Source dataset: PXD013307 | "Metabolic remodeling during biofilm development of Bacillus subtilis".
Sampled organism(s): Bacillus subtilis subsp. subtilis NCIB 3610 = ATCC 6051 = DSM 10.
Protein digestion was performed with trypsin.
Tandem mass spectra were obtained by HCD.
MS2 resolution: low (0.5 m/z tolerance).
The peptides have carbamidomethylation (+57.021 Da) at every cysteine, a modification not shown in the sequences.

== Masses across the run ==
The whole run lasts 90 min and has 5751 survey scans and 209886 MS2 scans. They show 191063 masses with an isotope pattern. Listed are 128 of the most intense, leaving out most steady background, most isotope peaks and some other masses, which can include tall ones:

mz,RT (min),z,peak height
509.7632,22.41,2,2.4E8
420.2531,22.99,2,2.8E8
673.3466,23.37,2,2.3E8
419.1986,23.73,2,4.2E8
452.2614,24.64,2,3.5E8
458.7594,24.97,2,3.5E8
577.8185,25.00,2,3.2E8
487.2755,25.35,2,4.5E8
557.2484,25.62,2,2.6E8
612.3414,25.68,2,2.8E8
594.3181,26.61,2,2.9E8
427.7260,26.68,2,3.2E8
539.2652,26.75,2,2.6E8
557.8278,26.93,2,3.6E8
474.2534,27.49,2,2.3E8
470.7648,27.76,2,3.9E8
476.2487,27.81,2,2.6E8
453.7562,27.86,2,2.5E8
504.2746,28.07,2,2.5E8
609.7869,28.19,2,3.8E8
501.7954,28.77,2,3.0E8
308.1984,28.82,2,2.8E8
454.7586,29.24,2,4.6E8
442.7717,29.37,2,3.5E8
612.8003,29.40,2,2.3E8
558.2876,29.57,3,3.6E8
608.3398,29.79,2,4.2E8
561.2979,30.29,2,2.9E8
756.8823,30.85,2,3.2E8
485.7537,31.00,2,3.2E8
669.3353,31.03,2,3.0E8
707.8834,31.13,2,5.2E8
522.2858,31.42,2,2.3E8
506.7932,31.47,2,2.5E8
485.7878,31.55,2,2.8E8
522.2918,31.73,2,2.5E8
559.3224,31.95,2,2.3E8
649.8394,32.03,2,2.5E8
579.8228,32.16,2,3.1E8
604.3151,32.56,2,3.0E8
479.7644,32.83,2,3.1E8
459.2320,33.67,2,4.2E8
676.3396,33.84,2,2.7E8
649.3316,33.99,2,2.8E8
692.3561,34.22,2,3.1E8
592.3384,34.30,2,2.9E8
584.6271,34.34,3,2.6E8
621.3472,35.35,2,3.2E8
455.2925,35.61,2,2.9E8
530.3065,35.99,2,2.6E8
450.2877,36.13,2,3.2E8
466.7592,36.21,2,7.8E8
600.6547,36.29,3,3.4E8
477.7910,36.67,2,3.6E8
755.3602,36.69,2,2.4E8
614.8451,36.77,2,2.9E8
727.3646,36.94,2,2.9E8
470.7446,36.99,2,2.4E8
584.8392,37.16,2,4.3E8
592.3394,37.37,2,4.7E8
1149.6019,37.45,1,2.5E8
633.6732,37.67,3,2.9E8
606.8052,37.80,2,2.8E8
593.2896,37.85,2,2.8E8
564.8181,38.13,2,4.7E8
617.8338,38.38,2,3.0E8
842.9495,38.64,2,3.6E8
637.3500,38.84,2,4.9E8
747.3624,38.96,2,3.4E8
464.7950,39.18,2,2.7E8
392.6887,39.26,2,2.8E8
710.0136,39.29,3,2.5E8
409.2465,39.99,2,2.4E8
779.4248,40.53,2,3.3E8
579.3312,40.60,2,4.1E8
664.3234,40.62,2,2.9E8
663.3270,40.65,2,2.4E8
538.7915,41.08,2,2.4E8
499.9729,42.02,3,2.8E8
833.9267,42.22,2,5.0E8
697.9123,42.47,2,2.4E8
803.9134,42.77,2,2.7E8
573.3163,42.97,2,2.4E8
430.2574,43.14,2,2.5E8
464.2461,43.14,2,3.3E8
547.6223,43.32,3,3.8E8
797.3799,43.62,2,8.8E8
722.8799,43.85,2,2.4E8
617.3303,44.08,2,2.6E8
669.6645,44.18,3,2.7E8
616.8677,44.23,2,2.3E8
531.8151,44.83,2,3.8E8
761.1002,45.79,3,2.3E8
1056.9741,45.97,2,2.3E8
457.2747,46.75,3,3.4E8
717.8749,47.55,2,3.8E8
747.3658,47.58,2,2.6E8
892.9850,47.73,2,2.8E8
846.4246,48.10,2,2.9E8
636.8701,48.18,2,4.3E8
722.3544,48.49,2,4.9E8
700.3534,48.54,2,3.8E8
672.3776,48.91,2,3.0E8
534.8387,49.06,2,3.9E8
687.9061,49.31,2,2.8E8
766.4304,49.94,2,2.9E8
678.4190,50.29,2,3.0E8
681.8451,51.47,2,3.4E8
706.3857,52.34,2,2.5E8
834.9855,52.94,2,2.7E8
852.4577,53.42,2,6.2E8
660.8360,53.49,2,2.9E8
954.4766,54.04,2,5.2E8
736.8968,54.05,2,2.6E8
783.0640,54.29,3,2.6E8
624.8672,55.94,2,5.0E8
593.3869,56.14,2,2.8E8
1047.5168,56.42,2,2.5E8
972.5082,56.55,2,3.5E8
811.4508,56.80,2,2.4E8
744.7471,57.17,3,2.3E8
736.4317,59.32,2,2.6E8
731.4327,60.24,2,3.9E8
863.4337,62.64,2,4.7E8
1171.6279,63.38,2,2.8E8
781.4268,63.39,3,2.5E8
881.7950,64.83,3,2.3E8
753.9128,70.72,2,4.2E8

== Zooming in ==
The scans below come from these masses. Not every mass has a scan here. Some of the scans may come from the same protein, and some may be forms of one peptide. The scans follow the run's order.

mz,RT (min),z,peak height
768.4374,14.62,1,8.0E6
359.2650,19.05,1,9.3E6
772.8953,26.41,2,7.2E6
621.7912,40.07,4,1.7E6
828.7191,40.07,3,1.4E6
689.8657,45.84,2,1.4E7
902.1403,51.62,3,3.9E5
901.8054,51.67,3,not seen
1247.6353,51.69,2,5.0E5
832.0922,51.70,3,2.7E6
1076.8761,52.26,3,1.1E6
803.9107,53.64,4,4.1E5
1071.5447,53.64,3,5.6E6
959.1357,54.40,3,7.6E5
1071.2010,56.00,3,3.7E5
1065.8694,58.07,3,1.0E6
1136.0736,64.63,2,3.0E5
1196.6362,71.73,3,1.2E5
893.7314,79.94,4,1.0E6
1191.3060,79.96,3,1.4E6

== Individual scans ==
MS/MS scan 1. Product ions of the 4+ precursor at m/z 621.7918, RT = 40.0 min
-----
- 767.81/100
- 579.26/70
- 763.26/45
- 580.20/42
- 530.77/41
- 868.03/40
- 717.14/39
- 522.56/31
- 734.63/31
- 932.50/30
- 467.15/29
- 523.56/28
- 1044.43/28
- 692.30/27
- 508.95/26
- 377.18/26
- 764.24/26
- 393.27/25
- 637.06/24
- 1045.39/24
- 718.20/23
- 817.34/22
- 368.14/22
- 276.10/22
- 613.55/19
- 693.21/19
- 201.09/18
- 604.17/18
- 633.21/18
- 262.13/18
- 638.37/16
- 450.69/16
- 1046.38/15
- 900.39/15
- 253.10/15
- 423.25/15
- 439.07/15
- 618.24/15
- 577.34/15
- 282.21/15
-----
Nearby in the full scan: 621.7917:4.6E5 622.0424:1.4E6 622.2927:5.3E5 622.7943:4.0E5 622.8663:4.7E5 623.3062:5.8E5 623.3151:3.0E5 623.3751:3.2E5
Interpreted peaks: 262.13 -> y_2+, 393.27 -> y_3+, 579.26 -> y_4+, 692.30 -> y_5+, 763.26 -> y_6+, 900.39 -> y_7+, 450.69 -> y_7++, 1044.43 -> y_9+, 637.06 -> y_11++, 717.14 -> y_12++, 767.81 -> y_13++, 817.34 -> y_14++, 764.24 -> y_6+ isotope
Top candidate: NAVDDHVTVTCDIGSHAIWMSR [secure, 99%]
From: Acetolactate synthase (alsS, Q04789)

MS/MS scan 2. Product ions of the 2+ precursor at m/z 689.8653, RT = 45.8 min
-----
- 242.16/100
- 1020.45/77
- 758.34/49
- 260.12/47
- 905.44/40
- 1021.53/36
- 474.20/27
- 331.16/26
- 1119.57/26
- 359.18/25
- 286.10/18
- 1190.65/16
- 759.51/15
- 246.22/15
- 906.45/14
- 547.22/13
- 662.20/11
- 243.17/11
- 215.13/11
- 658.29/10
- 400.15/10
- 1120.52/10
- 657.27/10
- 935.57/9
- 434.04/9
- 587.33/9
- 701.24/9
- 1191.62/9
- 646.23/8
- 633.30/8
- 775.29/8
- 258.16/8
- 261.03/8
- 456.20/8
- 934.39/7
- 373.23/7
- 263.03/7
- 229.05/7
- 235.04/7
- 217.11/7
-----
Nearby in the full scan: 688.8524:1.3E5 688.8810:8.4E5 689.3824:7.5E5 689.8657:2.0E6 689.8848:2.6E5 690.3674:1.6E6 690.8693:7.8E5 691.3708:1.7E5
Interpreted peaks: 246.22 -> y_2+, 587.33 -> y_5+, 758.34 -> y_7+, 1119.57 -> y_10+, 1190.65 -> y_11+, 260.12 -> b_3+, 229.05 -> y_2-NH3+, 242.16 -> b_3-H2O+, 456.20 -> b_5-H2O+, 775.29 -> b_8-NH3+, 331.16 -> a_4+, 359.18 -> b_4+ or y_3+, 474.20 -> b_5+ or y_4+, 905.44 -> y_8+ or b_9+, 1020.45 -> y_9+ or b_10+, 759.51 -> y_7+ isotope, 1120.52 -> y_10+ isotope, 1191.62 -> y_11+ isotope
Top candidate: TSAVDFGNIDIVK [secure, 99%]
From: Acetolactate synthase (alsS, Q04789)

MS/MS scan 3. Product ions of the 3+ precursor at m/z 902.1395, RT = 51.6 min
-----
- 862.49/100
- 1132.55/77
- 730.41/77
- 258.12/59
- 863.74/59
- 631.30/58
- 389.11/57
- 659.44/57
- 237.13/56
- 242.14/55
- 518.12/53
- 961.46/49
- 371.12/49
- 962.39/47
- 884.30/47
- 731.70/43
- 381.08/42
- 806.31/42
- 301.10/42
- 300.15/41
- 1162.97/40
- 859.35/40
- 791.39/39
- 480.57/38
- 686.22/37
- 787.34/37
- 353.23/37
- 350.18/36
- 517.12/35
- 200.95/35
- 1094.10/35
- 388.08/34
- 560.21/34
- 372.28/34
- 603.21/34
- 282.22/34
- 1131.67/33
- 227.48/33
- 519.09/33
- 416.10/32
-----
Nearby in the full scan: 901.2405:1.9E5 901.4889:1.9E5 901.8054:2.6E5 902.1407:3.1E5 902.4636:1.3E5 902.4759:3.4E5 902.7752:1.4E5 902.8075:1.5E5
Interpreted peaks: 388.08 -> y_3+, 791.39 -> y_6+, 862.49 -> y_7+, 961.46 -> y_8+, 282.22 -> b_3+, 381.08 -> b_4+, 631.30 -> b_6+, 730.41 -> b_7+, 806.31 -> b_14++
Top candidate: APIVHIVWNDSTYDMVAFQQLKK selected as M+1 [probable, 95%]
From: Acetolactate synthase (alsS, Q04789)

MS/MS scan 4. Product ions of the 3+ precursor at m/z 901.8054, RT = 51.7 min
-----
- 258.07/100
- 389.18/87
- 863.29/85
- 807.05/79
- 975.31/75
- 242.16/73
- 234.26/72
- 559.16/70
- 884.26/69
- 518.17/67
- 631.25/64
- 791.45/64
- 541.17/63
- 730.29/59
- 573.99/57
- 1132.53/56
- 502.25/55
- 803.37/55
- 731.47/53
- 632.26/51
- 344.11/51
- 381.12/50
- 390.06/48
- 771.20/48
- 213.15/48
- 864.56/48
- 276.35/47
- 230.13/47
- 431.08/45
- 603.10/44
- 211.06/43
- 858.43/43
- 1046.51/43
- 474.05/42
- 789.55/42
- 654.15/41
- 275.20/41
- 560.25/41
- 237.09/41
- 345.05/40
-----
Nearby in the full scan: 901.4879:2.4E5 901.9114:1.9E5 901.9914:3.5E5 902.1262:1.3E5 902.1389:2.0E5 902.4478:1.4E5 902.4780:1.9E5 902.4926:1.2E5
Interpreted peaks: 275.20 -> y_2+, 791.45 -> y_6+, 381.12 -> b_4+, 518.17 -> b_5+, 631.25 -> b_6+, 730.29 -> b_7+
Top candidate: APIVHIVWNDSTYDMVAFQQLKK [probable, 90%]
From: Acetolactate synthase (alsS, Q04789)

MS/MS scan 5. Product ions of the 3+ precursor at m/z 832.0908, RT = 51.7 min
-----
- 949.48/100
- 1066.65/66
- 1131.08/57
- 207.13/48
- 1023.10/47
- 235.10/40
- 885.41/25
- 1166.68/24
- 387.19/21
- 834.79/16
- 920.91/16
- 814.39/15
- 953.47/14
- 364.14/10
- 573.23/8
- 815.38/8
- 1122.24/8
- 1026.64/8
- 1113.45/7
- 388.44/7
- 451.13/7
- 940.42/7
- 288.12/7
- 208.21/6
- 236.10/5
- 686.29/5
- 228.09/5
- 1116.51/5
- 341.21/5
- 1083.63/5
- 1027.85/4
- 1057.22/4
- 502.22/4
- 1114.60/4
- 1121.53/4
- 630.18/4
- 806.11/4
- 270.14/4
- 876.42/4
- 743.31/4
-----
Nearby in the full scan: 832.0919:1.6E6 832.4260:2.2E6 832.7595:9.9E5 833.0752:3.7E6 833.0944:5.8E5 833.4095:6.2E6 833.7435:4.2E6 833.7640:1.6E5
Interpreted peaks: 288.12 -> y_2+, 387.19 -> y_3+, 502.22 -> y_4+, 573.23 -> y_5+, 686.29 -> y_6+, 814.39 -> y_7+, 1026.64 -> y_9+, 1113.45 -> y_10+, 806.11 -> y_14++, 834.79 -> y_15++, 885.41 -> y_16++, 920.91 -> y_17++, 949.48 -> y_18++, 235.10 -> b_2+, 364.14 -> b_3+, 451.13 -> b_4+, 270.14 -> y_2-H2O+, 1121.53 -> y_21-H2O++, 207.13 -> a_2+, 815.38 -> y_7+ isotope, 1114.60 -> y_10+ isotope
Top candidate: YAESFGATGLRVESPDQLADVLR [secure, 99%]
From: Acetolactate synthase (alsS, Q04789)

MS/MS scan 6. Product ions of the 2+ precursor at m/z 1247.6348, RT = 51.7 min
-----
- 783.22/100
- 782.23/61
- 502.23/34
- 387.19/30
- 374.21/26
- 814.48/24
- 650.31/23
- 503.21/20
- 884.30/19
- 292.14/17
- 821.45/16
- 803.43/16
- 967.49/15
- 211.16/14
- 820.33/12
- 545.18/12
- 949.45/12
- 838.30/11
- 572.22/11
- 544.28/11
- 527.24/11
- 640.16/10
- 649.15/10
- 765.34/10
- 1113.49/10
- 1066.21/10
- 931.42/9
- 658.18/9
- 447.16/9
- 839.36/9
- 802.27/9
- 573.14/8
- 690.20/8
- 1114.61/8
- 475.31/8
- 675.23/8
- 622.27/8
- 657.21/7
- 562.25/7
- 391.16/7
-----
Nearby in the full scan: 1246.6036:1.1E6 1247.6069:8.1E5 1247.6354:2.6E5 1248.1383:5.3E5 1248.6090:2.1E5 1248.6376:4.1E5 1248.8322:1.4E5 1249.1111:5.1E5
The same neutral mass as scan 5, in a different charge state and at about the same time. The peaks in common include scan 5's y_3+, y_4+, y_7+, y_10+ and y_18++.
Interpreted peaks: 387.19 -> y_3+, 502.23 -> y_4+, 814.48 -> y_7+, 1113.49 -> y_10+, 622.27 -> y_11++, 949.45 -> y_18++, 1066.21 -> y_20++, 884.30 -> b_9+, 783.22 -> b_15++, 1114.61 -> y_10+ isotope
Top candidate: YAESFGATGLRVESPDQLADVLR [probable, 90%]
From: Acetolactate synthase (alsS, Q04789)

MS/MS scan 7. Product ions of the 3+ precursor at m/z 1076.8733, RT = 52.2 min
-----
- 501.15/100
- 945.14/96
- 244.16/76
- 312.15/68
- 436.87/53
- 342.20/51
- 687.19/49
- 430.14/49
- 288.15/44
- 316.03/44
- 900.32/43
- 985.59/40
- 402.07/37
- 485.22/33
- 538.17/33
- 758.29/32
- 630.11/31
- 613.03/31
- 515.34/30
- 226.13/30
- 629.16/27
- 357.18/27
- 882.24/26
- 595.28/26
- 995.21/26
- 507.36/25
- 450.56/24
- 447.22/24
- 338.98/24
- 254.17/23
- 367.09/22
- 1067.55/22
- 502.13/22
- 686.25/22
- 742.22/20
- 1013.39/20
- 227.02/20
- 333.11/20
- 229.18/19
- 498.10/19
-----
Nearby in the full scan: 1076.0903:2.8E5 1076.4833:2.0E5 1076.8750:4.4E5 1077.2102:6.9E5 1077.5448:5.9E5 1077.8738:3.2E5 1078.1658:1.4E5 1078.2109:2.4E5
Interpreted peaks: 244.16 -> y_2+, 357.18 -> y_3+, 485.22 -> y_4+, 687.19 -> y_6+, 758.29 -> y_7+, 985.59 -> y_9+, 945.14 -> y_17++, 333.11 -> b_3+, 447.22 -> b_4+, 900.32 -> b_9+, 1013.39 -> b_10+, 507.36 -> b_10++, 226.13 -> y_2-H2O+, 501.15 -> b_5-NH3+, 629.16 -> b_6-H2O+, 686.25 -> b_7-H2O+, 882.24 -> b_9-H2O+, 502.13 -> b_5-NH3+ isotope
Top candidate: QGM[+15.9949]NAEGPVIIDVPVDYSDNINLASDKLPK [probable, 90%]
From: Acetolactate synthase (alsS, Q04789)

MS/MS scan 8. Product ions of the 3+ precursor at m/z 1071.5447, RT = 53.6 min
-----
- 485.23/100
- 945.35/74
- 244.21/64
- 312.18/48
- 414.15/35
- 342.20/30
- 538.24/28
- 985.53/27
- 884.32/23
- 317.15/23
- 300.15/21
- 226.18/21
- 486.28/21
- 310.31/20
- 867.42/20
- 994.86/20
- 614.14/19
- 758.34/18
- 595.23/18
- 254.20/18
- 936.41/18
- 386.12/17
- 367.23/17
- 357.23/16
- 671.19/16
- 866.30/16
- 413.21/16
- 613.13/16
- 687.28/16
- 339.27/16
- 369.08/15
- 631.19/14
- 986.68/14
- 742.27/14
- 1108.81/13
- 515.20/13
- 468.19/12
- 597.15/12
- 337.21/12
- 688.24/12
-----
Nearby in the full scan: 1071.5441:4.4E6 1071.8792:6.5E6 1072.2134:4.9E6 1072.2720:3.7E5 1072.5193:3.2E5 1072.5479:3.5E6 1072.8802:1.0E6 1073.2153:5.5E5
Against scan 7, this peptide measures about 15.99 Da lighter. The peaks in common include scan 7's y_2+, y_3+, y_4+, y_6+, y_7+, y_9+ and y_17++. Shifted by that mass: that scan's b_3+ to 317.15, b_9+ to 884.32.
Interpreted peaks: 244.21 -> y_2+, 357.23 -> y_3+, 485.23 -> y_4+, 687.28 -> y_6+, 758.34 -> y_7+, 985.53 -> y_9+, 945.35 -> y_17++, 994.86 -> y_18++, 1108.81 -> y_20++, 317.15 -> b_3+, 631.19 -> b_6+, 884.32 -> b_9+, 226.18 -> y_2-H2O+, 339.27 -> y_3-H2O+, 468.19 -> y_4-NH3+, 300.15 -> b_3-NH3+, 413.21 -> b_4-H2O+, 414.15 -> b_4-NH3+, 614.14 -> b_6-NH3+, 671.19 -> b_7-NH3+, 866.30 -> b_9-H2O+, 867.42 -> b_9-NH3+, 486.28 -> y_4+ isotope, 986.68 -> y_9+ isotope
Top candidate: QGMNAEGPVIIDVPVDYSDNINLASDKLPK [probable, 90%]
From: Acetolactate synthase (alsS, Q04789)

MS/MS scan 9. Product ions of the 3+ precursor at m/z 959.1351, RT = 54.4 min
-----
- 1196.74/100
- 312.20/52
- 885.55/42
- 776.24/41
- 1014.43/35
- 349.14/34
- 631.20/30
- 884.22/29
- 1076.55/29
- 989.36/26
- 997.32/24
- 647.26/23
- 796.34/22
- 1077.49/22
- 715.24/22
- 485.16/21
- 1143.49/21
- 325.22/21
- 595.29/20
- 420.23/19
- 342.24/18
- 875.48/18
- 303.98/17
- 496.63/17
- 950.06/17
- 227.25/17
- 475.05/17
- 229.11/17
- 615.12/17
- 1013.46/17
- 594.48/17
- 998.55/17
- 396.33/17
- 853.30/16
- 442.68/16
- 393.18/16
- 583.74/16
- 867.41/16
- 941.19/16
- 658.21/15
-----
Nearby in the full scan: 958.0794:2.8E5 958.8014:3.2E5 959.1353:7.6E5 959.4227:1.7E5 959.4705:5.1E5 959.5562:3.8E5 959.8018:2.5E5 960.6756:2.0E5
Interpreted peaks: 349.14 -> y_3+, 420.23 -> y_4+, 647.26 -> y_6+, 989.36 -> y_9+, 1076.55 -> y_10+, 776.24 -> y_14++, 631.20 -> b_6+, 884.22 -> b_9+, 997.32 -> b_10+, 485.16 -> b_5-NH3+, 867.41 -> b_9-NH3+, 1077.49 -> y_10+ isotope
Top candidate: QGMNAEGPVIIDVPVDYSDNINLASDK selected as M+1 [probable, 85%]
From: Acetolactate synthase (alsS, Q04789)

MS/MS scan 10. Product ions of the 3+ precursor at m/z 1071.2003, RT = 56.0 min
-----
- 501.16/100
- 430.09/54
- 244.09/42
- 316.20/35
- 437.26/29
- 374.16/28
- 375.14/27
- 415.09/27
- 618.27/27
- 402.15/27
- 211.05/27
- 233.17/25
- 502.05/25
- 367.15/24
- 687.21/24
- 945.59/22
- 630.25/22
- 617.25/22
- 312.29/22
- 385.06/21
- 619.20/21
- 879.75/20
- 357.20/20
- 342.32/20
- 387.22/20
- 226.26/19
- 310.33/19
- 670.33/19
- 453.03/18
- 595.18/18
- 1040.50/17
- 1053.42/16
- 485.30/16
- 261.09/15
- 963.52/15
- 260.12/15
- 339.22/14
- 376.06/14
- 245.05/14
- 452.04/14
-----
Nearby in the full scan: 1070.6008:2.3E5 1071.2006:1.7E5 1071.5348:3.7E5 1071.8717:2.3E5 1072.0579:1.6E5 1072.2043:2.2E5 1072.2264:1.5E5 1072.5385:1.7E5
Compared with scan 7, the neutral mass is about 17.02 Da lighter. Recurring here: scan 7's y_2+, y_3+ and y_4+. Shifted by that mass: scan 7's b_3+ to 316.20, b_4+ to 430.09.
Interpreted peaks: 244.09 -> y_2+, 357.20 -> y_3+, 485.30 -> y_4+, 316.20 -> b_3+, 430.09 -> b_4+, 501.16 -> b_5+, 630.25 -> b_6+, 687.21 -> b_7+, 339.22 -> y_3-H2O+, 670.33 -> y_6-NH3+, 402.15 -> a_4+, 502.05 -> b_5+ isotope
Top candidate: [-17.0265]-QGM[+15.9949]NAEGPVIIDVPVDYSDNINLASDKLPK [probable, 90%]
From: Acetolactate synthase (alsS, Q04789)

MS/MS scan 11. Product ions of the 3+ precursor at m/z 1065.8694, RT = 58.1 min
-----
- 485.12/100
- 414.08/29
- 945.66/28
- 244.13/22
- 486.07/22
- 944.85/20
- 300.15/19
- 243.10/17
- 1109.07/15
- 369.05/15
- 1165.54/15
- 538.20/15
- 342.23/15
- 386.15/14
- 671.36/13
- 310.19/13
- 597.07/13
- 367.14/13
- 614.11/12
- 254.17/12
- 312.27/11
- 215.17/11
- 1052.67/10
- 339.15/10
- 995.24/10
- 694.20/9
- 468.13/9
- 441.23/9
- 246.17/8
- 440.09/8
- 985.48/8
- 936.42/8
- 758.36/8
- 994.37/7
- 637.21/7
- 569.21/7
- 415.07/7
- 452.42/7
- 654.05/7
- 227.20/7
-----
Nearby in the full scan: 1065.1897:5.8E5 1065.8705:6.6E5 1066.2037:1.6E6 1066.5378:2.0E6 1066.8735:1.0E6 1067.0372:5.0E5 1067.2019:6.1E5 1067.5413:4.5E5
Relative to scan 10, this peptide measures about 15.99 Da lighter. Recurring here: that scan's y_2+. Shifted by that mass: that scan's b_3+ to 300.15, b_4+ to 414.08, b_6+ to 614.11, b_7+ to 671.36.
Interpreted peaks: 244.13 -> y_2+, 758.36 -> y_7+, 985.48 -> y_9+, 944.85 -> y_17++, 994.37 -> y_18++, 1109.07 -> y_20++, 1165.54 -> y_21++, 300.15 -> b_3+, 414.08 -> b_4+, 614.11 -> b_6+, 671.36 -> b_7+, 227.20 -> y_2-NH3+, 339.15 -> y_3-H2O+, 597.07 -> b_6-NH3+, 654.05 -> b_7-NH3+, 386.15 -> a_4+, 243.10 -> y_4++ or b_5++, 468.13 -> b_5-NH3+ or y_4-NH3+, 485.12 -> b_5+ or y_4+, 415.07 -> b_4+ isotope
Top candidate: [-17.0265]-QGMNAEGPVIIDVPVDYSDNINLASDKLPK [probable, 90%]
From: Acetolactate synthase (alsS, Q04789)

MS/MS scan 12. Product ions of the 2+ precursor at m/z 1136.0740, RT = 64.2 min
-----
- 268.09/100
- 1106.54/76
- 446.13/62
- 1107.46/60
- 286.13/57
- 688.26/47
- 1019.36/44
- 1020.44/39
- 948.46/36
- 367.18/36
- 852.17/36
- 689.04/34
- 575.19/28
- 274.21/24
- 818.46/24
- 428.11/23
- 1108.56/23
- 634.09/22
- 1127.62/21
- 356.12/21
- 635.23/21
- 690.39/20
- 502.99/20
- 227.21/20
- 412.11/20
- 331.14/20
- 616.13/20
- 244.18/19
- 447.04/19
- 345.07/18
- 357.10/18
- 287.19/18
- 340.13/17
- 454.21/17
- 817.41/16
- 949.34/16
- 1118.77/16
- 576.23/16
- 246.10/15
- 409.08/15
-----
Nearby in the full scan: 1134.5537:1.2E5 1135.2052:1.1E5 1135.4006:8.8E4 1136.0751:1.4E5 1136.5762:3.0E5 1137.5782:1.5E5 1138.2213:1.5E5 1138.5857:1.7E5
Interpreted peaks: 274.21 -> y_2+, 345.07 -> y_3+, 446.13 -> y_4+, 575.19 -> y_5+, 688.26 -> y_6+, 817.41 -> y_7+, 948.46 -> y_8+, 1019.36 -> y_9+, 1106.54 -> y_10+, 286.13 -> b_3+, 428.11 -> y_4-H2O+, 268.09 -> b_3-H2O+, 367.18 -> b_4-H2O+, 454.21 -> b_5-H2O+, 616.13 -> a_7+, 447.04 -> y_4+ isotope, 949.34 -> y_8+ isotope, 1107.46 -> y_10+ isotope
Top candidate: VVSVSGDGGFLFSAMELETAVR [probable, 90%]
From: Acetolactate synthase (alsS, Q04789)

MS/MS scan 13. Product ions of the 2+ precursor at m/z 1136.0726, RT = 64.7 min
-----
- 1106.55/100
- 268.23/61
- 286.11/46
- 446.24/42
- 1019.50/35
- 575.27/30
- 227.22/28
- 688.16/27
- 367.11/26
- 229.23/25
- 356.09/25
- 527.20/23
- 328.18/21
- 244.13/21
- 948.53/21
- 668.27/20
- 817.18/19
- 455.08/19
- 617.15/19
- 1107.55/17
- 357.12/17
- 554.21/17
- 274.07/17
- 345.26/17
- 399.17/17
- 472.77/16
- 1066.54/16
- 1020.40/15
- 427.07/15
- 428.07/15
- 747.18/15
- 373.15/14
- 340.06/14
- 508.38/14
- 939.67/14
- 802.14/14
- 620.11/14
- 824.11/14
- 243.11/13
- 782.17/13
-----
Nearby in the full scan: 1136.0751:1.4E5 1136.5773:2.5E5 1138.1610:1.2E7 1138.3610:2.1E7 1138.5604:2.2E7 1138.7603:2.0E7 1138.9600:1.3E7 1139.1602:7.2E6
The same precursor as scan 12. Shared peaks include scan 12's y_3+, y_4+, y_5+, y_6+, y_7+, y_8+, y_9+ and y_10+.
Interpreted peaks: 274.07 -> y_2+, 345.26 -> y_3+, 446.24 -> y_4+, 575.27 -> y_5+, 688.16 -> y_6+, 817.18 -> y_7+, 948.53 -> y_8+, 1019.50 -> y_9+, 1106.55 -> y_10+, 286.11 -> b_3+, 328.18 -> y_3-NH3+, 268.23 -> b_3-H2O+, 367.11 -> b_4-H2O+, 1020.40 -> y_9+ isotope, 1107.55 -> y_10+ isotope
Top candidate: VVSVSGDGGFLFSAMELETAVR [secure, 99%]
From: Acetolactate synthase (alsS, Q04789)

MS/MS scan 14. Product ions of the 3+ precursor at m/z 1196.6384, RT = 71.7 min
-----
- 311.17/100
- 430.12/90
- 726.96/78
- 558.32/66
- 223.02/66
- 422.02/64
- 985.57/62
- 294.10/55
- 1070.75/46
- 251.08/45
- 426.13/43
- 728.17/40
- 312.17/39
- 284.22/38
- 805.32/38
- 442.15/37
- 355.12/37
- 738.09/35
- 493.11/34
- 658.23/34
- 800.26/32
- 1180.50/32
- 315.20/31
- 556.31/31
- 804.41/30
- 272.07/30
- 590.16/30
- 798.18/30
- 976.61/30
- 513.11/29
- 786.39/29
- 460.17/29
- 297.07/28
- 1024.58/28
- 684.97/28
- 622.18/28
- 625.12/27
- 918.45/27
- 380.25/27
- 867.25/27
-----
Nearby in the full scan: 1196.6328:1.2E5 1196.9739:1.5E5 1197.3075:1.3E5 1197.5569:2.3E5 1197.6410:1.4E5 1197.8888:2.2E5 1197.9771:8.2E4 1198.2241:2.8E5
Interpreted peaks: 430.12 -> y_4+, 558.32 -> y_5+, 985.57 -> y_10+, 726.96 -> y_14++, 251.08 -> b_2+, 380.25 -> b_3+, 590.16 -> b_5+, 804.41 -> b_7+, 976.61 -> b_18++, 460.17 -> b_4-NH3+, 786.39 -> b_7-H2O+, 223.02 -> a_2+
Top candidate: SYEPLTLMISNGM[+15.9949]QTLGVALPWAIGASLVKPGEK [uncertain, 50%] / SYEPLTLM[+15.9949]ISNGMQTLGVALPWAIGASLVKPGEK [outside chance, 10%]
The site of the modification is ambiguous.
From: Acetolactate synthase (alsS, Q04789), if the peptide is right

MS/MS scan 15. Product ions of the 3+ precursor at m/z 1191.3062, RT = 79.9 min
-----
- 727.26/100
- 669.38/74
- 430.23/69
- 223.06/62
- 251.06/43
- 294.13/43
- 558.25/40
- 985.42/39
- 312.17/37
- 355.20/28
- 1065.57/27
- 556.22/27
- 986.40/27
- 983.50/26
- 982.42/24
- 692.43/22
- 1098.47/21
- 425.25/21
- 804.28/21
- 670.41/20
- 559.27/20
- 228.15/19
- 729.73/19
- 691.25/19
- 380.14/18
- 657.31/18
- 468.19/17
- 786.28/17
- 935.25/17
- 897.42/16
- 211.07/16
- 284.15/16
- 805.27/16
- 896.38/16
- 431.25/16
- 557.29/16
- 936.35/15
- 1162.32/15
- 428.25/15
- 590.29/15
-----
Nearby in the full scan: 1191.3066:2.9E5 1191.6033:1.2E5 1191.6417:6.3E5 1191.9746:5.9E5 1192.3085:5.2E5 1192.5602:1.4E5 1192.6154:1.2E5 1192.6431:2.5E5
Interpreted peaks: 430.23 -> y_4+, 558.25 -> y_5+, 657.31 -> y_6+, 985.42 -> y_10+, 1098.47 -> y_11+, 727.26 -> y_14++, 897.42 -> y_18++, 1162.32 -> y_23++, 251.06 -> b_2+, 380.14 -> b_3+, 590.29 -> b_5+, 691.25 -> b_6+, 804.28 -> b_7+, 935.25 -> b_8+, 786.28 -> b_7-H2O+, 223.06 -> a_2+, 431.25 -> y_4+ isotope, 559.27 -> y_5+ isotope, 986.40 -> y_10+ isotope
Top candidate: SYEPLTLMISNGMQTLGVALPWAIGASLVKPGEK [probable, 90%]
From: Acetolactate synthase (alsS, Q04789)

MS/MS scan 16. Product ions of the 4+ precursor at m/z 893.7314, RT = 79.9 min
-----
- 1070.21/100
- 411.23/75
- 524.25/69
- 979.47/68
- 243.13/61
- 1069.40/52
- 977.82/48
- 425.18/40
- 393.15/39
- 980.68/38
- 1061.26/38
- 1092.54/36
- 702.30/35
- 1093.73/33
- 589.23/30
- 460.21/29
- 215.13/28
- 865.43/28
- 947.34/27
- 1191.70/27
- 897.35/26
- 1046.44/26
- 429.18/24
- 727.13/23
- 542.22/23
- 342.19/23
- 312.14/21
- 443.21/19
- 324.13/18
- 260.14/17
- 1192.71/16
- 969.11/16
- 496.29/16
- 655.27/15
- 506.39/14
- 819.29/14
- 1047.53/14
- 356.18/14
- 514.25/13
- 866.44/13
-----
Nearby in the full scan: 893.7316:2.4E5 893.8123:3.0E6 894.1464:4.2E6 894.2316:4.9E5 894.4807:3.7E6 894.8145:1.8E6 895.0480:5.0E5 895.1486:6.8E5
Interpreted peaks: 429.18 -> y_8++, 727.13 -> y_14++, 819.29 -> y_16++, 897.35 -> y_18++
Top candidate: SYEPLTLMISNGMQTLGVALPWAIGASLVKPGEK [uncertain, 60%]
From: Acetolactate synthase (alsS, Q04789), if the peptide is right

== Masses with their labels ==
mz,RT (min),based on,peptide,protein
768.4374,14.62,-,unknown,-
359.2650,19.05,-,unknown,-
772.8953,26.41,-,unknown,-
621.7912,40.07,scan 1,NAVDDHVTVTCDIGSHAIWMSR,alsS
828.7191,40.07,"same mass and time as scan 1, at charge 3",NAVDDHVTVTCDIGSHAIWMSR,alsS
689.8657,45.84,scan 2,TSAVDFGNIDIVK,alsS
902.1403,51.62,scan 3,APIVHIVWNDSTYDMVAFQQLKK selected as M+1,alsS
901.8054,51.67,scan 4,APIVHIVWNDSTYDMVAFQQLKK,alsS
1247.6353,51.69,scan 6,YAESFGATGLRVESPDQLADVLR,alsS
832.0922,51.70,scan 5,YAESFGATGLRVESPDQLADVLR,alsS
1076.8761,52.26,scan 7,QGM[+15.9949]NAEGPVIIDVPVDYSDNINLASDKLPK,alsS
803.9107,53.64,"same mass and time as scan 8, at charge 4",QGMNAEGPVIIDVPVDYSDNINLASDKLPK,alsS
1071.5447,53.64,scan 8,QGMNAEGPVIIDVPVDYSDNINLASDKLPK,alsS
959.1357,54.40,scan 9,QGMNAEGPVIIDVPVDYSDNINLASDK selected as M+1,alsS
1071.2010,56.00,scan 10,[-17.0265]-QGM[+15.9949]NAEGPVIIDVPVDYSDNINLASDKLPK,alsS
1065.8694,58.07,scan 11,[-17.0265]-QGMNAEGPVIIDVPVDYSDNINLASDKLPK,alsS
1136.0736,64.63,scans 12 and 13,VVSVSGDGGFLFSAMELETAVR,alsS
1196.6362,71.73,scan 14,SYEPLTLMISNGM[+15.9949]QTLGVALPWAIGASLVKPGEK (uncertain),"alsS, if the peptide is right"
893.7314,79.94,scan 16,SYEPLTLMISNGMQTLGVALPWAIGASLVKPGEK (uncertain),"alsS, if the peptide is right"
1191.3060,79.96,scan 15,SYEPLTLMISNGMQTLGVALPWAIGASLVKPGEK,alsS

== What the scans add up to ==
- Scans 1, 2, 3, 4, 5, 6, 7, 8, 9, 10, 11, 12, 13 and 15: 8 peptides of Acetolactate synthase (alsS, Q04789). These scans cover residues 385-406, 410-465, 468-490 and 494-559 of its 570 residues. Scans 14 and 16 may belong here too.